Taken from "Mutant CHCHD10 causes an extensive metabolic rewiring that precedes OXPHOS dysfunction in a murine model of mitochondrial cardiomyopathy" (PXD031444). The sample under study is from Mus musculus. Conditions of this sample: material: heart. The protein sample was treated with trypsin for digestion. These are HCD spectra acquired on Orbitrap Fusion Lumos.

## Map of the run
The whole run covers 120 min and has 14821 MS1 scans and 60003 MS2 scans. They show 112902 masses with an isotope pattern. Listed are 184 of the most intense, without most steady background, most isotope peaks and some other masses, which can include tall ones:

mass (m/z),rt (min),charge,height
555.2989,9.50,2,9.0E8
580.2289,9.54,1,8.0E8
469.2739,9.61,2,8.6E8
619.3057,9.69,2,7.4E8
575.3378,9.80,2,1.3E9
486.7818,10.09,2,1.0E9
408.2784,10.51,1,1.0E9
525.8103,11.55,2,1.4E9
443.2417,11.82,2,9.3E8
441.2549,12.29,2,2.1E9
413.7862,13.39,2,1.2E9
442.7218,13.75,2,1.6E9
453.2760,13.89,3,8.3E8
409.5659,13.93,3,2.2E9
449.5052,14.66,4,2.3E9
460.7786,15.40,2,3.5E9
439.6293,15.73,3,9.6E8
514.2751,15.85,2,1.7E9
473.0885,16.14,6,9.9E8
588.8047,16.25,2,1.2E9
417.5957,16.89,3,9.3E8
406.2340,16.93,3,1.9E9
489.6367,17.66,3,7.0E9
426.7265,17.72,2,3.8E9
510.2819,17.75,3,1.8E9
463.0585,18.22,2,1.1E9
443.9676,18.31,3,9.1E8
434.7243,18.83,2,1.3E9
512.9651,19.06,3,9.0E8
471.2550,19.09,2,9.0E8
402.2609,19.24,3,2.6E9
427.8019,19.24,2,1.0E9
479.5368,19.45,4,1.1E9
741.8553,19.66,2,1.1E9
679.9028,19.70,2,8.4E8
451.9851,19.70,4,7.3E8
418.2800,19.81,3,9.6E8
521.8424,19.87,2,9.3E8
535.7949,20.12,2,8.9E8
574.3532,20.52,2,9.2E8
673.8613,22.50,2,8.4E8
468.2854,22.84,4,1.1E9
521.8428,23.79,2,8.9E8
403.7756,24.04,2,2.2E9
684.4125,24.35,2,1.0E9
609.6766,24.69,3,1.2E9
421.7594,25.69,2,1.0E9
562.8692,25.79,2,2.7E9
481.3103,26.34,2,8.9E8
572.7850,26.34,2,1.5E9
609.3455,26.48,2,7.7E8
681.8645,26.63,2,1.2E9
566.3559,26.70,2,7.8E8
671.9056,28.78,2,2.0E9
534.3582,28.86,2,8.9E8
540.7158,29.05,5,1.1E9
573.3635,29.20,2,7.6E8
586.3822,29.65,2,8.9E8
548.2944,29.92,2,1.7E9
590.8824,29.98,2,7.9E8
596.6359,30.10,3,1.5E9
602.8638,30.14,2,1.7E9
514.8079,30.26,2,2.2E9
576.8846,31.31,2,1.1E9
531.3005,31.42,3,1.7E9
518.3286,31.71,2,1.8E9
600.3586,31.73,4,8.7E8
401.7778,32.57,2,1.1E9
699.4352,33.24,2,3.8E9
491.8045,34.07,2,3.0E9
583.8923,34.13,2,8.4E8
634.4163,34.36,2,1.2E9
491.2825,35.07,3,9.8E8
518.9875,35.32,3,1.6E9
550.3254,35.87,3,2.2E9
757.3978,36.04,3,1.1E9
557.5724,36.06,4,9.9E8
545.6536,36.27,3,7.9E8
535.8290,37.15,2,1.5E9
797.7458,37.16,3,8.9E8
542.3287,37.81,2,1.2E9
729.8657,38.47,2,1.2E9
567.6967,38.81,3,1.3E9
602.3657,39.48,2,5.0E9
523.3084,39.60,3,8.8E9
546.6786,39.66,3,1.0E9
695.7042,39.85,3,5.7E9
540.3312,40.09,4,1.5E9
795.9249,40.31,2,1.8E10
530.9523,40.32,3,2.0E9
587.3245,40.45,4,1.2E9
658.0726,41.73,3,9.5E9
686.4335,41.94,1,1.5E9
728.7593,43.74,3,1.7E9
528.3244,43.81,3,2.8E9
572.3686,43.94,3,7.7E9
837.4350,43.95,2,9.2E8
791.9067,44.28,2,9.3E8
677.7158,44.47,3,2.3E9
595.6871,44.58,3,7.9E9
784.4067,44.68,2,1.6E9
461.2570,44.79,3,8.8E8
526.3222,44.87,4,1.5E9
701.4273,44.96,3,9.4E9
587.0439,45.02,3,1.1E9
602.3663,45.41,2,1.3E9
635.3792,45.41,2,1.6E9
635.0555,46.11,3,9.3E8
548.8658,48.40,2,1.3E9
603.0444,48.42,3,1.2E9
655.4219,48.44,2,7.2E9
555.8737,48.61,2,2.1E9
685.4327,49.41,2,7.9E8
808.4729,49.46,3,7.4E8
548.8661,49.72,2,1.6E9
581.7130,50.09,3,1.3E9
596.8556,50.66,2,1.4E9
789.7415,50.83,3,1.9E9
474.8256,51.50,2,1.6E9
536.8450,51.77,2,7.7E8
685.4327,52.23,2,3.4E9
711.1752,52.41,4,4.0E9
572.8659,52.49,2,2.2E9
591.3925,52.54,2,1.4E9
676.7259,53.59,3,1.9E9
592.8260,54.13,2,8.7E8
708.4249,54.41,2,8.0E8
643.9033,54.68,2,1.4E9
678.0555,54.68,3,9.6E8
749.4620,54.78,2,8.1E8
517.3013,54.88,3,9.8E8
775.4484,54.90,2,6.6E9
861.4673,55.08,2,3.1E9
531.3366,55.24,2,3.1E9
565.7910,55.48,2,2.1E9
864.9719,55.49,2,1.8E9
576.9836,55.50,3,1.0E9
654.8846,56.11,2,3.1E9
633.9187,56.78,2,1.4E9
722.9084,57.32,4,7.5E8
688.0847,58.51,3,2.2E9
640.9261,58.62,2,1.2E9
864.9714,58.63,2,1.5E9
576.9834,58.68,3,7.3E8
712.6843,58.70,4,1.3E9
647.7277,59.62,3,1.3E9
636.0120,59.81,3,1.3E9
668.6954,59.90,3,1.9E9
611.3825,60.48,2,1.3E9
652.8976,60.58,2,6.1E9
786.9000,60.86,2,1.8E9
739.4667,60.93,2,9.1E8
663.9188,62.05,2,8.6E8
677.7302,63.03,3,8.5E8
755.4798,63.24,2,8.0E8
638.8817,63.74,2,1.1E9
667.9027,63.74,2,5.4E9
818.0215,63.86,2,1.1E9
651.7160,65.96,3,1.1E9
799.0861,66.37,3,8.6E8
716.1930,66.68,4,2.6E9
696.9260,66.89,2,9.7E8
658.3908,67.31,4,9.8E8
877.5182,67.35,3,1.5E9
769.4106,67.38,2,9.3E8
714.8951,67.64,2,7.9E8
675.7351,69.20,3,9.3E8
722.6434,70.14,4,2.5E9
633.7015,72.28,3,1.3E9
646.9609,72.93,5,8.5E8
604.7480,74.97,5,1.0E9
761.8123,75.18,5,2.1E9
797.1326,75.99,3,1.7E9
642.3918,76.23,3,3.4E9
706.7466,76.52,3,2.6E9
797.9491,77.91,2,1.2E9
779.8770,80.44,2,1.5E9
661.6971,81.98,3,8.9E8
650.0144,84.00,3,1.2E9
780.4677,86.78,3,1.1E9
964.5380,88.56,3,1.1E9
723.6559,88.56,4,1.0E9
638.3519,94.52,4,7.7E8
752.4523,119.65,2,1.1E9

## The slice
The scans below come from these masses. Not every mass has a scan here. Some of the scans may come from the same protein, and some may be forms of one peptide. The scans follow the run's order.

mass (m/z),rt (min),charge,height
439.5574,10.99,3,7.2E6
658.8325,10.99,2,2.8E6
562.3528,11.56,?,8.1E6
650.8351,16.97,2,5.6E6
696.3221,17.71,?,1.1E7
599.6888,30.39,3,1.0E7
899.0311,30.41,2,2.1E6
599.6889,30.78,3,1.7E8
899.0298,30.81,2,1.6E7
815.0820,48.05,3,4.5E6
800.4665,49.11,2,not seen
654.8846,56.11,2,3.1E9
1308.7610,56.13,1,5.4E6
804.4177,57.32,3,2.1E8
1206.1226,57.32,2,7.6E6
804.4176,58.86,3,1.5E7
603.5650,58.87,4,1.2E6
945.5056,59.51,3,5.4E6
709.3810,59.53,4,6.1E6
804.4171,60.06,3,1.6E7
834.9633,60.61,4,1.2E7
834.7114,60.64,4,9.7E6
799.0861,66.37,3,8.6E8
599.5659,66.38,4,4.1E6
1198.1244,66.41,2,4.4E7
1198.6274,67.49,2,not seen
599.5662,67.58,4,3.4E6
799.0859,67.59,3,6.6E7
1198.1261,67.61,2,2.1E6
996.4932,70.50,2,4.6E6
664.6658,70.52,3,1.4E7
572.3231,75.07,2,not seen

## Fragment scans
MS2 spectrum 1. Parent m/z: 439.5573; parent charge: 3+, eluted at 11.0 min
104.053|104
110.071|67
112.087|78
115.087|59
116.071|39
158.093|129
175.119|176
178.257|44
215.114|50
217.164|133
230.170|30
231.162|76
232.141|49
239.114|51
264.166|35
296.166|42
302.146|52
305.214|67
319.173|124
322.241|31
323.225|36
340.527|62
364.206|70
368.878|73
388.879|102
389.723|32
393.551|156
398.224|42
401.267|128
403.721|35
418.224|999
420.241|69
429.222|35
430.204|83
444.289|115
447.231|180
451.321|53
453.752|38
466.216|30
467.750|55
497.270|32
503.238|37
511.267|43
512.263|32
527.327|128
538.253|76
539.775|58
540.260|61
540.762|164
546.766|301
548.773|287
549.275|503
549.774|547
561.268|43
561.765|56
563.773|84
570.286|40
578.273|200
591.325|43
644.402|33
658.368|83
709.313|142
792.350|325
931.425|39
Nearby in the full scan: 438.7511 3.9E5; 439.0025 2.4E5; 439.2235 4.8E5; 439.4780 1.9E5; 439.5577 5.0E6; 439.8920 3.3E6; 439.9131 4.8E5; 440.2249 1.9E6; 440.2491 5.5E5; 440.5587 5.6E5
Possible sequences:
1. [TMTpro]-RM[Oxidation]MMQSGR - 98%
From: ADP/ATP translocase 1 (Slc25a4, P48962) (or a close relative)
Peak identities: 175.119 -> y1, 232.141 -> y2, 319.173 -> y3, 447.231 -> y4, 578.273 -> y5, 709.313 -> y6, 231.162 -> b1++, 158.093 -> y1-NH3, 215.114 -> y2-NH3, 302.146 -> y3-NH3, 429.222 -> y4-H2O, 430.204 -> y4-NH3, 792.350 -> y7-CH4SO, 591.325 -> b2-NH3, 296.166 -> b2-NH3++, 418.224 -> precursor-CH4SO+++, 104.053 -> Imm-M, 112.087 -> Imm-R-NH3, 305.214 -> intact tag

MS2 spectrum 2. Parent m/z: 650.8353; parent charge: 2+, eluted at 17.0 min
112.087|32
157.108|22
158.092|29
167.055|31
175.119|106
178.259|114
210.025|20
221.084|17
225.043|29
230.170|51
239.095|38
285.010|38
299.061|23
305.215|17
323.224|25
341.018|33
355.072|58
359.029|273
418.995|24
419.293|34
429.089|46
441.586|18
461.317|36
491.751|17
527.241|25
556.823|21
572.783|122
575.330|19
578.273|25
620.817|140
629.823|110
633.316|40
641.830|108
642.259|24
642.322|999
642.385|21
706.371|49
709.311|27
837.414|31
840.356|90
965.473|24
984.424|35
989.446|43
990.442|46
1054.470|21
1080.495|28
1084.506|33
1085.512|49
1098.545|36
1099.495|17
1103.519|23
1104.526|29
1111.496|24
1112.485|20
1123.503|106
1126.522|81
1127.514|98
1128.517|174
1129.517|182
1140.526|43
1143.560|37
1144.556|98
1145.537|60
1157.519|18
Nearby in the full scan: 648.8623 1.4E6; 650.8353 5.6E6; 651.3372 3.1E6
Relative to scan 1, this peptide measures about 15.99 Da lighter. Shared peaks include that scan's y1, y5 and y6.
Possible sequences:
1. [TMTpro]-RMMMQSGR - 99%
From: ADP/ATP translocase 1 (Slc25a4, P48962) (or a close relative)
Peak identities: 175.119 -> y1, 578.273 -> y5, 709.311 -> y6, 840.356 -> y7, 461.317 -> b1, 491.751 -> b5++, 157.108 -> y1-H2O, 158.092 -> y1-NH3, 575.330 -> b2-NH3, 706.371 -> b3-NH3, 837.414 -> b4-NH3, 965.473 -> b5-NH3, 641.830 -> precursor-H2O++, 642.322 -> precursor-NH3++, 112.087 -> Imm-R-NH3, 305.215 -> intact tag

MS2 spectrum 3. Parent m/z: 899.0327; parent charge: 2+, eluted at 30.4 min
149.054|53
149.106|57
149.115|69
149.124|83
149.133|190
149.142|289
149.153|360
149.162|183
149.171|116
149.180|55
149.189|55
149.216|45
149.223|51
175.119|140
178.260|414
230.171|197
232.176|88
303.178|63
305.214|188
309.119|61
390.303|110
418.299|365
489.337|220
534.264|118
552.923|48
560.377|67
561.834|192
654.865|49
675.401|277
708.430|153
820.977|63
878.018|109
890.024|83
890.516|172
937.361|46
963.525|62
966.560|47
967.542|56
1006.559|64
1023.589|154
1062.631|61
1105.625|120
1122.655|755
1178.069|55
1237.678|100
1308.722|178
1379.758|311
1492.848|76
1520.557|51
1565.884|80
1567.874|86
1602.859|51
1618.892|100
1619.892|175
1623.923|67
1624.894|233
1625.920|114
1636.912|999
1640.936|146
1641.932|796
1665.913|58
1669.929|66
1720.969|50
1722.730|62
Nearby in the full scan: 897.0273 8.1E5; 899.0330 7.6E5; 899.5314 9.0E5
Possible sequences:
1. [TMTpro]-LAADVGK[TMTpro]GSSQR - 99%
From: ADP/ATP translocase 1 (Slc25a4, P48962)
Peak identities: 175.119 -> y1, 303.178 -> y2, 534.264 -> y5, 966.560 -> y6, 1023.589 -> y7, 1122.655 -> y8, 561.834 -> y8++, 1237.678 -> y9, 1308.722 -> y10, 654.865 -> y10++, 1379.758 -> y11, 418.299 -> b1, 489.337 -> b2, 560.377 -> b3, 675.401 -> b4, 1006.559 -> y7-NH3, 1105.625 -> y8-NH3, 390.303 -> a1, 890.024 -> precursor-H2O++, 890.516 -> precursor-NH3++, 305.214 -> intact tag

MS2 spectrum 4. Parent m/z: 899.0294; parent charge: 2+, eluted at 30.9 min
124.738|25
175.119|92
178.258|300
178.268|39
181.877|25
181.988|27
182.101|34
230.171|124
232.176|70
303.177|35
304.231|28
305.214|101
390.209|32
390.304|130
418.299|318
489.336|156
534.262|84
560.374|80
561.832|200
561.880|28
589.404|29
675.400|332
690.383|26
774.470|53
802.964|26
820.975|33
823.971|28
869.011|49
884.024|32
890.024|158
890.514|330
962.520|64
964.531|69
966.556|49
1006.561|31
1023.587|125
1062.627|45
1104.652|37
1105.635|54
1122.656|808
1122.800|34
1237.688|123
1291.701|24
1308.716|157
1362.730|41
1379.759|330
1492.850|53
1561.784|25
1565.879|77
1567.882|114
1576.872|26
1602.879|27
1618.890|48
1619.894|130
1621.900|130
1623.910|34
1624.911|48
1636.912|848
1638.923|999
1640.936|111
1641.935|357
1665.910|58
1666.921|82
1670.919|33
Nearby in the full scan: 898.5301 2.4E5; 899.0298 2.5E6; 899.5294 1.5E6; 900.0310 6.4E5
Same precursor as scan 3. Recurring here: that scan's y2, y5, y7, y8, y8++, y9, y10 and y11.
Possible sequences:
1. [TMTpro]-LAADVGK[TMTpro]GSSQR - 99%
From: ADP/ATP translocase 1 (Slc25a4, P48962)
Peak identities: 175.119 -> y1, 303.177 -> y2, 390.209 -> y3, 534.262 -> y5, 1023.587 -> y7, 1122.656 -> y8, 561.832 -> y8++, 1237.688 -> y9, 1308.716 -> y10, 1379.759 -> y11, 690.383 -> y11++, 418.299 -> b1, 489.336 -> b2, 560.374 -> b3, 675.400 -> b4, 774.470 -> b5, 1006.561 -> y7-NH3, 1104.652 -> y8-H2O, 1105.635 -> y8-NH3, 1291.701 -> y10-NH3, 1362.730 -> y11-NH3, 802.964 -> b11-H2O++, 390.304 -> a1, 890.024 -> precursor-H2O++, 890.514 -> precursor-NH3++, 589.404 -> internal VGK[TMTpro], 305.214 -> intact tag

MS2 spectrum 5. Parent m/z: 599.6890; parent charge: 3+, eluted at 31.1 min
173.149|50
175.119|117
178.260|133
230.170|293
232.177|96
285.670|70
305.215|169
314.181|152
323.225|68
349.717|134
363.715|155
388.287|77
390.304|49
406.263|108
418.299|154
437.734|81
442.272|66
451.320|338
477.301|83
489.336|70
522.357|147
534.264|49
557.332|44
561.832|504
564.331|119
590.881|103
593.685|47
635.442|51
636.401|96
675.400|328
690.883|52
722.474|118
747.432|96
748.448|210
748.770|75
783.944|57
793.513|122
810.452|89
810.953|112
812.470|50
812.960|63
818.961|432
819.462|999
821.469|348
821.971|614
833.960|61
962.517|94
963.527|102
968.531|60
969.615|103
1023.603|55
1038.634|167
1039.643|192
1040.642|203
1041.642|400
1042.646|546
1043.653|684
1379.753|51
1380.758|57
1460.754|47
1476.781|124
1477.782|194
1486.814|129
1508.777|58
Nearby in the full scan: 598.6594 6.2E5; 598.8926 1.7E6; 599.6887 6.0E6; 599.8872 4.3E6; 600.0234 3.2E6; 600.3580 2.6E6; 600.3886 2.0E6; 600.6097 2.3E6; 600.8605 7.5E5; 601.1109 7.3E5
Same neutral mass as scan 4, at another charge and at about the same time. Shared peaks include that scan's b1, b2, b4, y1, y5, y8++ and y11.
Possible sequences:
1. [TMTpro]-LAADVGK[TMTpro]GSSQR - 90%
From: ADP/ATP translocase 1 (Slc25a4, P48962)
Peak identities: 175.119 -> y1, 534.264 -> y5, 561.832 -> y8++, 1379.753 -> y11, 418.299 -> b1, 489.336 -> b2, 675.400 -> b4, 390.304 -> a1, 593.685 -> precursor-H2O+++, 305.215 -> intact tag, 1380.758 -> y11 isotope

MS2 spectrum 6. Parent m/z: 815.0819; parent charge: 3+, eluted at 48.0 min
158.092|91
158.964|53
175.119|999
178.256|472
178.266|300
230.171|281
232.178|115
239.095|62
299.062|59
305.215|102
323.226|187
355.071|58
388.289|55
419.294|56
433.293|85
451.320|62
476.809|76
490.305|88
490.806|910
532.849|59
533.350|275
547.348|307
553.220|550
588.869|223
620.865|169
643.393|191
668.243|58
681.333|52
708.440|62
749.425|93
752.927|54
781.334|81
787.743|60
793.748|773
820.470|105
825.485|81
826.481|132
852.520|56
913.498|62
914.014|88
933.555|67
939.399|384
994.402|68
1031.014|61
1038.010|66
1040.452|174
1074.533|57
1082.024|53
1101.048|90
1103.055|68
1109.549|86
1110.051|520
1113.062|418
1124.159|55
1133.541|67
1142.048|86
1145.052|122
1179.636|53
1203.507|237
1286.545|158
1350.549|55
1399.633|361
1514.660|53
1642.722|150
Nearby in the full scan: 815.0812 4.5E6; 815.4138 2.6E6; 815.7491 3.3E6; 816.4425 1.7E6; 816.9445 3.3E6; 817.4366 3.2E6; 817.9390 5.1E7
Possible sequences:
1. [TMTpro]-K[TMTpro]GADIM[Oxidation]YTGTLDC[Carbamidomethyl]W[Dioxidation]R - 90%
From: ADP/ATP translocase 1 (Slc25a4, P48962)
Peak identities: 175.119 -> y1, 553.220 -> y3, 668.243 -> y4, 781.334 -> y5, 939.399 -> y7, 1040.452 -> y8, 1203.507 -> y9, 1350.549 -> y10, 433.293 -> b3++, 490.806 -> b4++, 547.348 -> b5++, 620.865 -> b6++, 752.927 -> b8++, 158.092 -> y1-NH3, 1286.545 -> y10-CH4SO, 1399.633 -> y11-CH4SO, 1514.660 -> y12-CH4SO, 1642.722 -> y14-CH4SO, 793.748 -> precursor-CH4SO+++, 305.215 -> intact tag

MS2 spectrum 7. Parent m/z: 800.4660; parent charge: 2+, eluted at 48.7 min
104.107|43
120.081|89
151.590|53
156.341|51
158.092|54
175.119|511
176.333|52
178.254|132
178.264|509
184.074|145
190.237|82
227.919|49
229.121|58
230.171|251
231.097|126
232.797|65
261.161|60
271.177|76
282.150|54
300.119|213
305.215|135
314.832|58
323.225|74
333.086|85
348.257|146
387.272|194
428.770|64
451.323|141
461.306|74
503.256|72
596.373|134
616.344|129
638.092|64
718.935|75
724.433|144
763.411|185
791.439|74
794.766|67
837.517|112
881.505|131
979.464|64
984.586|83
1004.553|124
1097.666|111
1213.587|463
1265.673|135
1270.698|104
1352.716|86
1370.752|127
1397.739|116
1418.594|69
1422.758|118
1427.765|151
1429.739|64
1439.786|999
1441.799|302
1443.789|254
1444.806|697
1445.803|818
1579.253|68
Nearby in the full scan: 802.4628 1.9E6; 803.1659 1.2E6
Possible sequences:
1. YK[TMTpro]QIFLGGVDR - 99%
From: ADP/ATP translocase 1 (Slc25a4, P48962)
Peak identities: 175.119 -> y1, 503.256 -> y5, 616.344 -> y6, 763.411 -> y7, 1004.553 -> y9, 718.935 -> y10++, 596.373 -> b2, 724.433 -> b3, 837.517 -> b4, 984.586 -> b5, 1097.666 -> b6, 158.092 -> y1-NH3, 120.081 -> Imm-F, 305.215 -> intact tag

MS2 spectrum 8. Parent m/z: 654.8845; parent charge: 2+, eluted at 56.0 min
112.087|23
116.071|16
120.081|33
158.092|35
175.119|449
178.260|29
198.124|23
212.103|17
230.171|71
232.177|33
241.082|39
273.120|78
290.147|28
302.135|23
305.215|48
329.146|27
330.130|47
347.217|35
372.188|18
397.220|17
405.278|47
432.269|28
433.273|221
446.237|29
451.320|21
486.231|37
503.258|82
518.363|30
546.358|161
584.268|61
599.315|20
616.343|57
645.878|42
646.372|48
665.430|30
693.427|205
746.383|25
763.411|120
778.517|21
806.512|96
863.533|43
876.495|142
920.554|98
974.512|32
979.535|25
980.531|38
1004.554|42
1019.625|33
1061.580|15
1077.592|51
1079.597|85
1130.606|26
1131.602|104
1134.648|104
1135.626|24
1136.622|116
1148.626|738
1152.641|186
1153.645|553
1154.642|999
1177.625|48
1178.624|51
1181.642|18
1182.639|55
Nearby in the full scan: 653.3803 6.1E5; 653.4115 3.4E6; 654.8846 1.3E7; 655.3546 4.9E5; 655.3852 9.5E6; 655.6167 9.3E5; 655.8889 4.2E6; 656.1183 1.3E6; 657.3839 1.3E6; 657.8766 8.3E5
Against scan 7, this peptide measures about 291.16 Da lighter. The peaks in common include that scan's y1, y5, y6 and y7. Moved by the same mass: scan 7's b3 to 433.273 (b1 here), b4 to 546.358 (b2 here), b5 to 693.427 (b3 here), b6 to 806.512 (b4 here).
Possible sequences:
1. [TMTpro]-QIFLGGVDR - 99%
From: ADP/ATP translocase 1 (Slc25a4, P48962)
Peak identities: 175.119 -> y1, 290.147 -> y2, 446.237 -> y4, 503.258 -> y5, 616.343 -> y6, 763.411 -> y7, 876.495 -> y8, 433.273 -> b1, 546.358 -> b2, 693.427 -> b3, 806.512 -> b4, 863.533 -> b5, 920.554 -> b6, 1019.625 -> b7, 1134.648 -> b8, 158.092 -> y1-NH3, 273.120 -> y2-NH3, 372.188 -> y3-NH3, 486.231 -> y5-NH3, 599.315 -> y6-NH3, 746.383 -> y7-NH3, 405.278 -> a1, 518.363 -> a2, 665.430 -> a3, 778.517 -> a4, 645.878 -> precursor-H2O++, 646.372 -> precursor-NH3++, 329.146 -> internal GGVD, 112.087 -> Imm-R-NH3, 120.081 -> Imm-F, 305.215 -> intact tag

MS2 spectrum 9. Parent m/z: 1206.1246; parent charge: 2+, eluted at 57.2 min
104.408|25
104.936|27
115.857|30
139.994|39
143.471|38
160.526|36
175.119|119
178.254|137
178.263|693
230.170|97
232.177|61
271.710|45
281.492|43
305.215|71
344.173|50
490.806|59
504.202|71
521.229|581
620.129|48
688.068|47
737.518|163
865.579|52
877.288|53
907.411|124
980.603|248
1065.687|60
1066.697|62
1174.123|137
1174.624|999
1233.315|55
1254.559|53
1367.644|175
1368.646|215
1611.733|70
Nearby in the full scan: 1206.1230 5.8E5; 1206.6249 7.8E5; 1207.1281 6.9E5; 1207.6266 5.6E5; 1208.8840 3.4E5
Against scan 6, the neutral mass is about 31.99 Da lighter. Shared peaks include that scan's y1. Moved by the same mass: scan 6's y3 to 521.229, y7 to 907.411.
Possible sequences:
1. [TMTpro]-K[TMTpro]GADIM[Oxidation]YTGTLDC[Carbamidomethyl]WR - 90%
From: ADP/ATP translocase 1 (Slc25a4, P48962)
Peak identities: 175.119 -> y1, 521.229 -> y3, 907.411 -> y7, 737.518 -> b1, 865.579 -> b3, 980.603 -> b4, 344.173 -> y2-NH3, 504.202 -> y3-NH3, 1254.559 -> y10-CH4SO, 1367.644 -> y11-CH4SO, 1174.123 -> precursor-CH4SO++, 305.215 -> intact tag, 1368.646 -> y11-CH4SO isotope

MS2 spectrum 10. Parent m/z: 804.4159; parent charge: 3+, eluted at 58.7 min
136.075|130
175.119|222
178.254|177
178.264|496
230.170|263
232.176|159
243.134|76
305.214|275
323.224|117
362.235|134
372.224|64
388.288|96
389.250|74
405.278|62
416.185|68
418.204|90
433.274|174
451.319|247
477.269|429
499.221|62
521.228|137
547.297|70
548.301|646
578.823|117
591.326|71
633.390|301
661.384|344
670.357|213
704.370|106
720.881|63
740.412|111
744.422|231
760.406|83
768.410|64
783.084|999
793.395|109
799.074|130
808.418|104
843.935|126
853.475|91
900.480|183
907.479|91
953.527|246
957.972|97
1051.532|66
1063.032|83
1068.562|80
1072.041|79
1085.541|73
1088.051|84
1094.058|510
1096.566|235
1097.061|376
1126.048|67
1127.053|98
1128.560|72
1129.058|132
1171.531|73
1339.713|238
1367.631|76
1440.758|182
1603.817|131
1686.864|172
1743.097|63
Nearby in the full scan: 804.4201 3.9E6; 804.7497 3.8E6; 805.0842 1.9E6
Possible sequences:
1. [TMTpro]-GADIM[Oxidation]YTGTLDC[Carbamidomethyl]WRK[TMTpro] - 99%
From: ADP/ATP translocase 1 (Slc25a4, P48962)
Peak identities: 451.319 -> y1, 953.527 -> y4, 477.269 -> y4++, 1068.562 -> y5, 591.326 -> y6++, 1339.713 -> y8, 670.357 -> y8++, 1440.758 -> y9, 720.881 -> y9++, 1603.817 -> y10, 362.235 -> b1, 433.274 -> b2, 548.301 -> b3, 661.384 -> b4, 808.418 -> b5, 1051.532 -> y5-NH3, 1686.864 -> y11-CH4SO, 744.422 -> b5-CH4SO, 907.479 -> b6-CH4SO, 405.278 -> a2, 633.390 -> a4, 783.084 -> precursor-CH4SO+++, 136.075 -> Imm-Y, 305.214 -> intact tag

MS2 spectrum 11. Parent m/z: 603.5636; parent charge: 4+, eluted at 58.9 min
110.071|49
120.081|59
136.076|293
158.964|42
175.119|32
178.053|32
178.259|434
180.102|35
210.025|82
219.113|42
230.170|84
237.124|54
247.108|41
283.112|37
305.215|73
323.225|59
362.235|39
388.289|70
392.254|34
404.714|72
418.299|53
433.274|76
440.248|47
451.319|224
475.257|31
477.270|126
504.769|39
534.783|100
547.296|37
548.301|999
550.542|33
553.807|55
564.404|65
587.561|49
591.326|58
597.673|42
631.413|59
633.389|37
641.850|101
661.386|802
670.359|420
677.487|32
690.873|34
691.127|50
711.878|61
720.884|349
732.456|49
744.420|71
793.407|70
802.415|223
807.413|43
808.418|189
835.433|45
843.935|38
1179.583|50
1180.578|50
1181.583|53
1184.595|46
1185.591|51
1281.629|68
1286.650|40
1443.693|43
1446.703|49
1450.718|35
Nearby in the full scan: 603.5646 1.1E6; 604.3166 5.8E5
The same neutral mass as scan 10, at another charge and at about the same time. Shared peaks include scan 10's b3, b4, b5, y1, y4++, y6++, y8++ and y9++.
Possible sequences:
1. [TMTpro]-GADIM[Oxidation]YTGTLDC[Carbamidomethyl]WRK[TMTpro] - 99%
From: ADP/ATP translocase 1 (Slc25a4, P48962)
Peak identities: 451.319 -> y1, 477.270 -> y4++, 534.783 -> y5++, 591.326 -> y6++, 641.850 -> y7++, 670.359 -> y8++, 720.884 -> y9++, 802.415 -> y10++, 362.235 -> b1, 433.274 -> b2, 548.301 -> b3, 661.386 -> b4, 808.418 -> b5, 711.878 -> y9-H2O++, 793.407 -> y10-H2O++, 744.420 -> b5-CH4SO, 633.389 -> a4, 587.561 -> precursor-CH4SO++++, 136.076 -> Imm-Y, 305.215 -> intact tag

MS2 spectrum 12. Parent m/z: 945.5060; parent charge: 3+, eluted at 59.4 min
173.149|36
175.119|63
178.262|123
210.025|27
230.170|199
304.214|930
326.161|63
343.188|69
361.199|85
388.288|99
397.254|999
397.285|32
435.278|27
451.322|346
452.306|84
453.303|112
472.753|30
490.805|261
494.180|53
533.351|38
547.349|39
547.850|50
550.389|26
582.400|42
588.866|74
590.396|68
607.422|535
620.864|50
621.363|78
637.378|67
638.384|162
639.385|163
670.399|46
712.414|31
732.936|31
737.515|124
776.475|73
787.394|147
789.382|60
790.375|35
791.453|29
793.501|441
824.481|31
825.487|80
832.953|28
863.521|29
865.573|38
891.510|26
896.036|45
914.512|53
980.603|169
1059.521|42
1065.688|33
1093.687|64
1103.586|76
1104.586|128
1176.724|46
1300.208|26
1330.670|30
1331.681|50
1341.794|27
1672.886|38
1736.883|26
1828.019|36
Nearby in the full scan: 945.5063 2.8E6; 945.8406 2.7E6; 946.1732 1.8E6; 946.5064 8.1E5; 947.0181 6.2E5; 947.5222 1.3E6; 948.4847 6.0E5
Compared with scan 9, the neutral mass is about 423.26 Da heavier. The peaks in common include that scan's b1, b3 and b4. Shifted by that mass: that scan's y7 to 1330.670 (y8 here).
Possible sequences:
1. [TMTpro]-K[TMTpro]GADIM[Oxidation]YTGTLDC[Trioxidation]WRK[TMTpro] - 90%
From: ADP/ATP translocase 1 (Slc25a4, P48962)
Peak identities: 451.322 -> y1, 607.422 -> y2, 304.214 -> y2++, 793.501 -> y3, 397.254 -> y3++, 472.753 -> y4++, 1059.521 -> y5, 1330.670 -> y8, 737.515 -> b1, 865.573 -> b3, 980.603 -> b4, 490.805 -> b4++, 1093.687 -> b5, 547.349 -> b5++, 620.864 -> b6++, 590.396 -> y2-NH3, 776.475 -> y3-NH3, 789.382 -> y10-NH3++, 1176.724 -> b6-CH4SO, 1065.688 -> a5, 343.188 -> internal WR, 494.180 -> internal C[Trioxidation]WR, 547.850 -> b5++ isotope

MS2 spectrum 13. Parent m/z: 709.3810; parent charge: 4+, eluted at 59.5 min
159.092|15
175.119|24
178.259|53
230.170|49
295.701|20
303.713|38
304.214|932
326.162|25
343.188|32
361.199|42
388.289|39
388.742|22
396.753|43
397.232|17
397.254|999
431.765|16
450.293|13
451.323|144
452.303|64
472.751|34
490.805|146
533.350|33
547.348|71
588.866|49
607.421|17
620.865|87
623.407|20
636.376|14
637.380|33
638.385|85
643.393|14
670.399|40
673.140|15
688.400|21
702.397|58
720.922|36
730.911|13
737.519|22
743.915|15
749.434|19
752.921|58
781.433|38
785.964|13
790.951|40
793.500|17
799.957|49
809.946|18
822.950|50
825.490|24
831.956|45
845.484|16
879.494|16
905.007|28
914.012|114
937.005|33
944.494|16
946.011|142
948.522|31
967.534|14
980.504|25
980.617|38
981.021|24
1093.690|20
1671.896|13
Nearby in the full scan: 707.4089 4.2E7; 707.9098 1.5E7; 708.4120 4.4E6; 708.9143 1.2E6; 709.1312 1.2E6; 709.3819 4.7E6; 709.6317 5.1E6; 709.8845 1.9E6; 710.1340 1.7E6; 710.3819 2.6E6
The same neutral mass as scan 12, at another charge and at about the same time. Recurring here: that scan's b5++, b6++, y1, y2, y2++, y3, y3++ and y4++.
Possible sequences:
1. [TMTpro]-K[TMTpro]GADIM[Oxidation]YTGTLDC[Trioxidation]WRK[TMTpro] - 90%
From: ADP/ATP translocase 1 (Slc25a4, P48962)
Peak identities: 451.323 -> y1, 607.421 -> y2, 304.214 -> y2++, 793.500 -> y3, 397.254 -> y3++, 944.494 -> y4, 472.751 -> y4++, 737.519 -> b1, 490.805 -> b4++, 1093.690 -> b5, 547.348 -> b5++, 620.865 -> b6++, 702.397 -> b7++, 752.921 -> b8++, 781.433 -> b9++, 831.956 -> b10++, 946.011 -> b12++, 295.701 -> y2-NH3++, 388.742 -> y3-NH3++, 743.915 -> b8-H2O++, 822.950 -> b10-H2O++, 879.494 -> b11-H2O++, 937.005 -> b12-H2O++, 343.188 -> internal WR, 159.092 -> Imm-W

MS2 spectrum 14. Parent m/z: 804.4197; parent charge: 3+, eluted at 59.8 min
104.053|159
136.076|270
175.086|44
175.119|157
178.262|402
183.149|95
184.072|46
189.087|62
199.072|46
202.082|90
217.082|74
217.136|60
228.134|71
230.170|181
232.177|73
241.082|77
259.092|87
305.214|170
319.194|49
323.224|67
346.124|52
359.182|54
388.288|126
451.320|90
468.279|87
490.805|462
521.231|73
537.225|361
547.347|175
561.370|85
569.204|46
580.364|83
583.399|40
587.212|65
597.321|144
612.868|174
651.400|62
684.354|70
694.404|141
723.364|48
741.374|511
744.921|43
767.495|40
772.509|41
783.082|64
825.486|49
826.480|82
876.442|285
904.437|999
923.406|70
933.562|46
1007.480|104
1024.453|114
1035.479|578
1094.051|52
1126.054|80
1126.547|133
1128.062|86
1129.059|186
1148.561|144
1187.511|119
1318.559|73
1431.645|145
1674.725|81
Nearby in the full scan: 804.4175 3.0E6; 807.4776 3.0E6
Relative to scan 6, the neutral mass is about 31.99 Da lighter. Shared peaks include scan 6's b4++, b5++ and y1. Shifted by that mass: that scan's y10 to 1318.559.
Possible sequences:
1. [TMTpro]-K[TMTpro]GADIMYTGTLDC[Carbamidomethyl]W[Oxidation]R - 75%
From: ADP/ATP translocase 1 (Slc25a4, P48962), if the peptide is right
Peak identities: 175.119 -> y1, 537.225 -> y3, 923.406 -> y7, 1024.453 -> y8, 1187.511 -> y9, 1318.559 -> y10, 1431.645 -> y11, 1674.725 -> y14, 490.805 -> b4++, 547.347 -> b5++, 612.868 -> b6++, 694.404 -> b7++, 744.921 -> b8++, 359.182 -> y2-H2O, 104.053 -> Imm-M, 136.076 -> Imm-Y, 305.214 -> intact tag

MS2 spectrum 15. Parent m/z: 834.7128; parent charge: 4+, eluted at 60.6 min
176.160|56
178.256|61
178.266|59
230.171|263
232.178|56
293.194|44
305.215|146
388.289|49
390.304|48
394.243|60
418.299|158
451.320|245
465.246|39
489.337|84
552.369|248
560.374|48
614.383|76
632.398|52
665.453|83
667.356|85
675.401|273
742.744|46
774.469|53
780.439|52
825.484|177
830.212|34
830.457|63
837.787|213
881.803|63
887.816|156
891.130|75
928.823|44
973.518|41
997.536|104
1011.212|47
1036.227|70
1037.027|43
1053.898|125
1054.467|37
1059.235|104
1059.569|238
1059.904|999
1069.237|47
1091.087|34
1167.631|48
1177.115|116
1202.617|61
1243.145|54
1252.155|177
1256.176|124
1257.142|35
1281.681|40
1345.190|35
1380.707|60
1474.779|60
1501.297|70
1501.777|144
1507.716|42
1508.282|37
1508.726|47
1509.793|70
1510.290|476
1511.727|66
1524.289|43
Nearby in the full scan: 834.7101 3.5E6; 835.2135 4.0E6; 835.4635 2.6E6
Against scan 3, the neutral mass is about 1538.77 Da heavier. Shared peaks include scan 3's b1, b2, b3 and b4.
Possible sequences:
1. [TMTpro]-LAADVGK[TMTpro]GSSQREFNGLGDC[Carbamidomethyl]LTK[TMTpro] - 99%
From: ADP/ATP translocase 1 (Slc25a4, P48962)
Peak identities: 451.320 -> y1, 552.369 -> y2, 665.453 -> y3, 825.484 -> y4, 997.536 -> y6, 1167.631 -> y8, 1281.681 -> y9, 1037.027 -> y16++, 887.816 -> y19+++, 973.518 -> y22+++, 418.299 -> b1, 489.337 -> b2, 560.374 -> b3, 675.401 -> b4, 774.469 -> b5, 632.398 -> b7++, 742.744 -> b16+++, 780.439 -> b17+++, 1256.176 -> b19++, 837.787 -> b19+++, 891.130 -> b20+++, 928.823 -> b21+++, 390.304 -> a1, 830.212 -> precursor-H2O++++, 830.457 -> precursor-NH3++++, 305.215 -> intact tag

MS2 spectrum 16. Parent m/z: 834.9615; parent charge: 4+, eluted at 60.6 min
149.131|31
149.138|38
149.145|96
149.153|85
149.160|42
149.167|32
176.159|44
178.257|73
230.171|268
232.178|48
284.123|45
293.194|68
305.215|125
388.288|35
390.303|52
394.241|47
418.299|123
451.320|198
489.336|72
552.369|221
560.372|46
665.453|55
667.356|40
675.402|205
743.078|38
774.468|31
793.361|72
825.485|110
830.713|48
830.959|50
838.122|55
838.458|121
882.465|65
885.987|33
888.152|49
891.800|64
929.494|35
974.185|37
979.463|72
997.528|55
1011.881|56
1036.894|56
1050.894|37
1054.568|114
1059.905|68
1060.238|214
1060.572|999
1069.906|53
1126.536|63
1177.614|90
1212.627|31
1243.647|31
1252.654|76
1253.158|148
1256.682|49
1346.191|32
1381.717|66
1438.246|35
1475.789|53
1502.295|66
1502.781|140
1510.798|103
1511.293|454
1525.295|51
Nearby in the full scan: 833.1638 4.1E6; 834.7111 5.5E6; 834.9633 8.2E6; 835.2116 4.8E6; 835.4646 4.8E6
Possible sequences:
1. [TMTpro]-LAADVGK[TMTpro]GSSQREFN[Deamidated]GLGDC[Carbamidomethyl]LTK[TMTpro] - 45%
2. [TMTpro]-LAADVGK[TMTpro]GSSQREFNGLGDC[Carbamidomethyl]LTK[TMTpro] selected as M+1 - 45%
Deamidation and a 13C precursor both add about 1 Da.
From: ADP/ATP translocase 1 (Slc25a4, P48962)
Peak identities (best match): 451.320 -> y1, 552.369 -> y2, 665.453 -> y3, 825.485 -> y4, 997.528 -> y6, 888.152 -> y19+++, 418.299 -> b1, 489.336 -> b2, 560.372 -> b3, 675.402 -> b4, 774.468 -> b5, 743.078 -> b16+++, 1256.682 -> b19++, 838.122 -> b19+++, 390.303 -> a1, 830.713 -> precursor-NH3++++, 305.215 -> intact tag, 830.959 -> precursor-NH3++++ isotope, 838.458 -> b19+++ isotope

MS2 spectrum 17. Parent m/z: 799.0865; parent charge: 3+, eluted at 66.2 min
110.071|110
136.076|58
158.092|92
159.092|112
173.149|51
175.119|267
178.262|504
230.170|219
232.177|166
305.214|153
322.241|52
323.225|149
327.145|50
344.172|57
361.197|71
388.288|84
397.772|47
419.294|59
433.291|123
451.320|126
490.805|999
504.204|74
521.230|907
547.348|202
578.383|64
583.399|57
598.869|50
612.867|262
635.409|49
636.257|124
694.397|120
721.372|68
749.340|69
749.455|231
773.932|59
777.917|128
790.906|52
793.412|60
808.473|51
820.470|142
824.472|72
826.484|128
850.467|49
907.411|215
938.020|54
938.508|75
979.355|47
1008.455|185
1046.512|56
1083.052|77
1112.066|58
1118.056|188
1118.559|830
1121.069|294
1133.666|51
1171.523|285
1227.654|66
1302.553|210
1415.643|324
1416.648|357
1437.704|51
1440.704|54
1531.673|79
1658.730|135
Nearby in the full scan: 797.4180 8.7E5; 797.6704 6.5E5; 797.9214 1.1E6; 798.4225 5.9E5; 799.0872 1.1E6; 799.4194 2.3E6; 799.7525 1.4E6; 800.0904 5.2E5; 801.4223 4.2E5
Against scan 9, the neutral mass is about 16.00 Da lighter. The peaks in common include scan 9's y1, y3 and y7.
Possible sequences:
1. [TMTpro]-K[TMTpro]GADIMYTGTLDC[Carbamidomethyl]WR - 99%
From: ADP/ATP translocase 1 (Slc25a4, P48962)
Peak identities: 175.119 -> y1, 361.197 -> y2, 521.230 -> y3, 636.257 -> y4, 749.340 -> y5, 907.411 -> y7, 1008.455 -> y8, 1171.523 -> y9, 1302.553 -> y10, 1415.643 -> y11, 1658.730 -> y14, 397.772 -> b2++, 433.291 -> b3++, 490.805 -> b4++, 547.348 -> b5++, 612.867 -> b6++, 694.397 -> b7++, 938.020 -> b12++, 158.092 -> y1-NH3, 344.172 -> y2-NH3, 504.204 -> y3-NH3, 793.412 -> precursor-NH3+++, 136.076 -> Imm-Y, 159.092 -> Imm-W, 305.214 -> intact tag, 1416.648 -> y11 isotope

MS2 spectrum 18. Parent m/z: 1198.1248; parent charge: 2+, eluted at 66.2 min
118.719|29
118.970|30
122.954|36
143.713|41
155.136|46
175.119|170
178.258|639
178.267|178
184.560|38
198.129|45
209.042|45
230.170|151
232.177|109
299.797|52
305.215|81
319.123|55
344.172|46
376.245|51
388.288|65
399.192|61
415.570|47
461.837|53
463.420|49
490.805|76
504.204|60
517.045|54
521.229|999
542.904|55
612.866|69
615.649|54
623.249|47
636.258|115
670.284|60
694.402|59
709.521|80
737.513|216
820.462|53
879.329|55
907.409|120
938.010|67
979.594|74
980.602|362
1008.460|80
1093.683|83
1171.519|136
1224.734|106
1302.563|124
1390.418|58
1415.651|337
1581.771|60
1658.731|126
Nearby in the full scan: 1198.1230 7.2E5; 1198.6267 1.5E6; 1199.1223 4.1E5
Same neutral mass as scan 17, in a different charge state and at about the same time. The peaks in common include scan 17's y3, y4, y7, y8, y9, y10, y11 and y14.
Possible sequences:
1. [TMTpro]-K[TMTpro]GADIMYTGTLDC[Carbamidomethyl]WR - 99%
From: ADP/ATP translocase 1 (Slc25a4, P48962)
Peak identities: 175.119 -> y1, 521.229 -> y3, 636.258 -> y4, 907.409 -> y7, 1008.460 -> y8, 1171.519 -> y9, 1302.563 -> y10, 1415.651 -> y11, 1658.731 -> y14, 737.513 -> b1, 980.602 -> b4, 1093.683 -> b5, 1224.734 -> b6, 694.402 -> b7++, 938.010 -> b12++, 344.172 -> y2-NH3, 504.204 -> y3-NH3, 709.521 -> a1, 305.215 -> intact tag

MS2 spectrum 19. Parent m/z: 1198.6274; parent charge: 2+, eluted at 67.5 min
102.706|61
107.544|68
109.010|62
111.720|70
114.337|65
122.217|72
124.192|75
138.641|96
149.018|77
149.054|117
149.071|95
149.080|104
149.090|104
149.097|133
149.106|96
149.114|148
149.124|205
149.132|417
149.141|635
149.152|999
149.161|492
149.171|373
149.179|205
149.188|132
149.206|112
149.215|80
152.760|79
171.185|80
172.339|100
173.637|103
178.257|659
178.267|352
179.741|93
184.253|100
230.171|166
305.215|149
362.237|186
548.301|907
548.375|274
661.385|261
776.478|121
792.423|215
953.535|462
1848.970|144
Possible sequences:
1. [TMTpro]-GADIMYTGTLDC[Carbamidomethyl]WRK[TMTpro] selected as M+1 - 90%
From: ADP/ATP translocase 1 (Slc25a4, P48962)
Peak identities: 953.535 -> y4, 362.237 -> b1, 548.301 -> b3, 661.385 -> b4, 792.423 -> b5, 776.478 -> y3-NH3, 305.215 -> intact tag

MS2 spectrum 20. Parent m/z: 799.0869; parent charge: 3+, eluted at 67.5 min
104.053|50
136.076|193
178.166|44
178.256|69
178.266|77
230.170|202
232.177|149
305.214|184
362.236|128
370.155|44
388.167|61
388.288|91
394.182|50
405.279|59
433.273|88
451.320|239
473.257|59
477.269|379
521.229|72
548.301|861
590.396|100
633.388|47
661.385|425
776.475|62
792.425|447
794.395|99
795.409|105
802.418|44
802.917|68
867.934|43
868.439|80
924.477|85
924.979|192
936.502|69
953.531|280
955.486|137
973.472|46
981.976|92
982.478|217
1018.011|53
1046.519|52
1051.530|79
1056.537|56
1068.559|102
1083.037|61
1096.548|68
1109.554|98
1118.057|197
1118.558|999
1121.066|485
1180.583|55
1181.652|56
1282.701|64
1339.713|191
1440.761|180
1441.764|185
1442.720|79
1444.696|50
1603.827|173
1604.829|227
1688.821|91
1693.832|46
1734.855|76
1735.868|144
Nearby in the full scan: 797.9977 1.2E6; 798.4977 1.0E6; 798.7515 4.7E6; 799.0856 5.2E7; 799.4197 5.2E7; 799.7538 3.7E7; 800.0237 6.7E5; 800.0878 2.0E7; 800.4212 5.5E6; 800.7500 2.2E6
Relative to scan 11, this peptide measures about 15.99 Da lighter. Shared peaks include that scan's b1, b2, b3, b4, y1, y4++ and y10++. Shifted by that mass: that scan's b5 to 792.425.
Possible sequences:
1. [TMTpro]-GADIMYTGTLDC[Carbamidomethyl]WRK[TMTpro] - 99%
From: ADP/ATP translocase 1 (Slc25a4, P48962)
Peak identities: 451.320 -> y1, 953.531 -> y4, 477.269 -> y4++, 1068.559 -> y5, 1181.652 -> y6, 1282.701 -> y7, 1339.713 -> y8, 1440.761 -> y9, 1603.827 -> y10, 802.418 -> y10++, 1734.855 -> y11, 867.934 -> y11++, 924.477 -> y12++, 362.236 -> b1, 433.273 -> b2, 548.301 -> b3, 661.385 -> b4, 792.425 -> b5, 955.486 -> b6, 1056.537 -> b7, 1442.720 -> b11, 590.396 -> y2-NH3, 776.475 -> y3-NH3, 936.502 -> y4-NH3, 1051.530 -> y5-NH3, 973.472 -> y13-NH3++, 405.279 -> a2, 633.388 -> a4, 104.053 -> Imm-M, 136.076 -> Imm-Y, 305.214 -> intact tag, 802.917 -> y10++ isotope, 868.439 -> y11++ isotope, 1441.764 -> y9 isotope, 1604.829 -> y10 isotope, 1735.868 -> y11 isotope

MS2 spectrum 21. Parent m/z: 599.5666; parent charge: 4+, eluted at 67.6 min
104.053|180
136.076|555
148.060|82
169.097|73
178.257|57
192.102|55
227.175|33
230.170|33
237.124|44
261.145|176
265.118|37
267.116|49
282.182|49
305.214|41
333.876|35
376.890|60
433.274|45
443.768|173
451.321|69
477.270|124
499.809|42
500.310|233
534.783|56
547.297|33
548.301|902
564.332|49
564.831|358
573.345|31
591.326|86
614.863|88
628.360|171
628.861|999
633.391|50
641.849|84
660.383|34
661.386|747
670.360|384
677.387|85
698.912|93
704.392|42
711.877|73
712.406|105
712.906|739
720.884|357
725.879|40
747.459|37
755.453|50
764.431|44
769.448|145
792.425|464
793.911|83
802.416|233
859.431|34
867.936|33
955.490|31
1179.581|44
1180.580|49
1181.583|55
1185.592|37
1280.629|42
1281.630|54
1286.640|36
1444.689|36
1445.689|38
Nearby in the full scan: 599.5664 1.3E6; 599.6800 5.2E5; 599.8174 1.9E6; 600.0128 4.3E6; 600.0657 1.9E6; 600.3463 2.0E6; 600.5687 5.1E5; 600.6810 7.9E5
The same neutral mass as scan 20, in a different charge state and at about the same time. Recurring here: that scan's b3, b4, b5, b6, y1, y4++, y10++ and y11++.
Possible sequences:
1. [TMTpro]-GADIMYTGTLDC[Carbamidomethyl]WRK[TMTpro] - 99%
From: ADP/ATP translocase 1 (Slc25a4, P48962)
Peak identities: 451.321 -> y1, 477.270 -> y4++, 534.783 -> y5++, 591.326 -> y6++, 641.849 -> y7++, 670.360 -> y8++, 720.884 -> y9++, 802.416 -> y10++, 867.936 -> y11++, 433.274 -> b2, 548.301 -> b3, 661.386 -> b4, 792.425 -> b5, 955.490 -> b6, 711.877 -> y9-H2O++, 859.431 -> y11-NH3++, 633.391 -> a4, 764.431 -> a5, 237.124 -> internal YT-CO, 265.118 -> internal YT, 104.053 -> Imm-M, 136.076 -> Imm-Y, 305.214 -> intact tag

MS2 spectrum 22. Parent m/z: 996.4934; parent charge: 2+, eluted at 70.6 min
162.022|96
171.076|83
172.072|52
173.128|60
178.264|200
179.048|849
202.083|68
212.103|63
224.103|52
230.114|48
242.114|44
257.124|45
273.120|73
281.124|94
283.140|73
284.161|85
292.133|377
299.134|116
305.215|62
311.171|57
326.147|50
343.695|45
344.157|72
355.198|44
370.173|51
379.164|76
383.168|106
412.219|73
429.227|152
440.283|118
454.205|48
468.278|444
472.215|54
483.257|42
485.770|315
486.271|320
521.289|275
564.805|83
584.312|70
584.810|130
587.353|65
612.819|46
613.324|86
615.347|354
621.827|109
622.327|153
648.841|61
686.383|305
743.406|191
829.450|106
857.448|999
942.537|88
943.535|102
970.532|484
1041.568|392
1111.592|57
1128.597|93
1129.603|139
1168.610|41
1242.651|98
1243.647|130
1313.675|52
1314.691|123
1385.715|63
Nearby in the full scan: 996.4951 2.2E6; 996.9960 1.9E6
Possible sequences:
1. [TMTpro]-YFAGNLASGGAAGATSLC[Carbamidomethyl] - 99%
From: ADP/ATP translocase 1 (Slc25a4, P48962) (or a close relative)
Peak identities: 179.048 -> y1, 292.133 -> y2, 379.164 -> y3, 468.278 -> b1, 615.347 -> b2, 686.383 -> b3, 743.406 -> b4, 857.448 -> b5, 970.532 -> b6, 1041.568 -> b7, 1128.597 -> b8, 1242.651 -> b10, 1313.675 -> b11, 440.283 -> a1, 587.353 -> a2, 829.450 -> a5, 942.537 -> a6, 172.072 -> internal GN, 202.083 -> internal SGG, 212.103 -> internal GAT-H2O, 230.114 -> internal GAT, 257.124 -> internal GGAA, 273.120 -> internal ASGG, 305.215 -> intact tag, 943.535 -> a6 isotope, 1243.647 -> b10 isotope

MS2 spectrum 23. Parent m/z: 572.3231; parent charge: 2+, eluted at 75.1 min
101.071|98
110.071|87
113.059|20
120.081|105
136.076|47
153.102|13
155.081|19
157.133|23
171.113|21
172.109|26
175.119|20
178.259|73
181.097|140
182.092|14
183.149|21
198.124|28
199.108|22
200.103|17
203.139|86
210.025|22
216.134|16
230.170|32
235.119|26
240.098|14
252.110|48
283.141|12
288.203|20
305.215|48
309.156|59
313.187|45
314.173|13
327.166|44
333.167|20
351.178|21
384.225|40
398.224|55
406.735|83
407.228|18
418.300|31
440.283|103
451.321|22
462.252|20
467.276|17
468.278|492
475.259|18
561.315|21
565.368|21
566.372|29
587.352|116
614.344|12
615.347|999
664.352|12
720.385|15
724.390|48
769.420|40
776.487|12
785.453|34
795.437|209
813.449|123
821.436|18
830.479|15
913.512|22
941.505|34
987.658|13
Possible sequences:
1. [TMTpro]-YFPTQAL - 80%
From: ADP/ATP translocase 1 (Slc25a4, P48962) (or a close relative), if the peptide is right
Peak identities: 203.139 -> y2, 468.278 -> b1, 615.347 -> b2, 813.449 -> b4, 941.505 -> b5, 313.187 -> y3-H2O, 314.173 -> y3-NH3, 795.437 -> b4-H2O, 440.283 -> a1, 587.352 -> a2, 785.453 -> a4, 913.512 -> a5, 171.113 -> internal PT-CO, 172.109 -> internal QA-CO, 181.097 -> internal PT-H2O, 199.108 -> internal PT, 200.103 -> internal QA, 309.156 -> internal PTQ-H2O, 327.166 -> internal PTQ, 101.071 -> Imm-Q, 120.081 -> Imm-F, 136.076 -> Imm-Y, 305.215 -> intact tag

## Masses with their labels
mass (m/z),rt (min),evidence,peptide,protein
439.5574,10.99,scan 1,[TMTpro]-RM[Oxidation]MMQSGR,Slc25a4 (or a close relative)
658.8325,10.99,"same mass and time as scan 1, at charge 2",[TMTpro]-RM[Oxidation]MMQSGR,Slc25a4 (or a close relative)
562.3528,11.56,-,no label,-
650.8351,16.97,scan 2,[TMTpro]-RMMMQSGR,Slc25a4 (or a close relative)
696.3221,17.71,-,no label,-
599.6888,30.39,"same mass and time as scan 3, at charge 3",[TMTpro]-LAADVGK[TMTpro]GSSQR,Slc25a4
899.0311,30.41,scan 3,[TMTpro]-LAADVGK[TMTpro]GSSQR,Slc25a4
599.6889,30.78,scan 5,[TMTpro]-LAADVGK[TMTpro]GSSQR,Slc25a4
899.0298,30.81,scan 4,[TMTpro]-LAADVGK[TMTpro]GSSQR,Slc25a4
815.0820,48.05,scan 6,[TMTpro]-K[TMTpro]GADIM[Oxidation]YTGTLDC[Carbamidomethyl]W[Dioxidation]R,Slc25a4
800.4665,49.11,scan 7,YK[TMTpro]QIFLGGVDR,Slc25a4
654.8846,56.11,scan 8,[TMTpro]-QIFLGGVDR,Slc25a4
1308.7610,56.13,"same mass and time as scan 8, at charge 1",[TMTpro]-QIFLGGVDR,Slc25a4
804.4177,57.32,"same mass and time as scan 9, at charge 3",[TMTpro]-K[TMTpro]GADIM[Oxidation]YTGTLDC[Carbamidomethyl]WR,Slc25a4
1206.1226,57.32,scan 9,[TMTpro]-K[TMTpro]GADIM[Oxidation]YTGTLDC[Carbamidomethyl]WR,Slc25a4
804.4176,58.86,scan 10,[TMTpro]-GADIM[Oxidation]YTGTLDC[Carbamidomethyl]WRK[TMTpro],Slc25a4
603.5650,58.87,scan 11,[TMTpro]-GADIM[Oxidation]YTGTLDC[Carbamidomethyl]WRK[TMTpro],Slc25a4
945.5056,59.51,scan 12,[TMTpro]-K[TMTpro]GADIM[Oxidation]YTGTLDC[Trioxidation]WRK[TMTpro],Slc25a4
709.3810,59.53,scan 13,[TMTpro]-K[TMTpro]GADIM[Oxidation]YTGTLDC[Trioxidation]WRK[TMTpro],Slc25a4
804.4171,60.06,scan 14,[TMTpro]-K[TMTpro]GADIMYTGTLDC[Carbamidomethyl]W[Oxidation]R (uncertain),"Slc25a4, if the peptide is right"
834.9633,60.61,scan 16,[TMTpro]-LAADVGK[TMTpro]GSSQREFN[Deamidated]GLGDC[Carbamidomethyl]LTK[TMTpro] (uncertain),Slc25a4
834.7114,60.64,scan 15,[TMTpro]-LAADVGK[TMTpro]GSSQREFNGLGDC[Carbamidomethyl]LTK[TMTpro],Slc25a4
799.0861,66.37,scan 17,[TMTpro]-K[TMTpro]GADIMYTGTLDC[Carbamidomethyl]WR,Slc25a4
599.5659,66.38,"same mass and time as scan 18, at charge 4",[TMTpro]-K[TMTpro]GADIMYTGTLDC[Carbamidomethyl]WR,Slc25a4
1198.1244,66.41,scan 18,[TMTpro]-K[TMTpro]GADIMYTGTLDC[Carbamidomethyl]WR,Slc25a4
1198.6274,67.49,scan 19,[TMTpro]-GADIMYTGTLDC[Carbamidomethyl]WRK[TMTpro] selected as M+1,Slc25a4
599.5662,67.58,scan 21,[TMTpro]-GADIMYTGTLDC[Carbamidomethyl]WRK[TMTpro],Slc25a4
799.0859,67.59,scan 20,[TMTpro]-GADIMYTGTLDC[Carbamidomethyl]WRK[TMTpro],Slc25a4
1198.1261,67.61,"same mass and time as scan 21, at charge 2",[TMTpro]-GADIMYTGTLDC[Carbamidomethyl]WRK[TMTpro],Slc25a4
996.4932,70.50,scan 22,[TMTpro]-YFAGNLASGGAAGATSLC[Carbamidomethyl],Slc25a4 (or a close relative)
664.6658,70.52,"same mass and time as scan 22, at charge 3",[TMTpro]-YFAGNLASGGAAGATSLC[Carbamidomethyl],Slc25a4 (or a close relative)
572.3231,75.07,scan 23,[TMTpro]-YFPTQAL (uncertain),"Slc25a4 (or a close relative), if the peptide is right"

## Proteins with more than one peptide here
- Scans 1, 2, 3, 4, 5, 6, 7, 8, 9, 10, 11, 12, 13, 15, 16, 17, 18, 19, 20, 21 and 22: 9 peptides of ADP/ATP translocase 1 (Slc25a4, P48962). These scans cover residues 95-105, 112-129, 141-163 and 237-260 of its 298 residues. 2 of the peptides could also come from a close relative. Scans 14 and 23 may belong here too.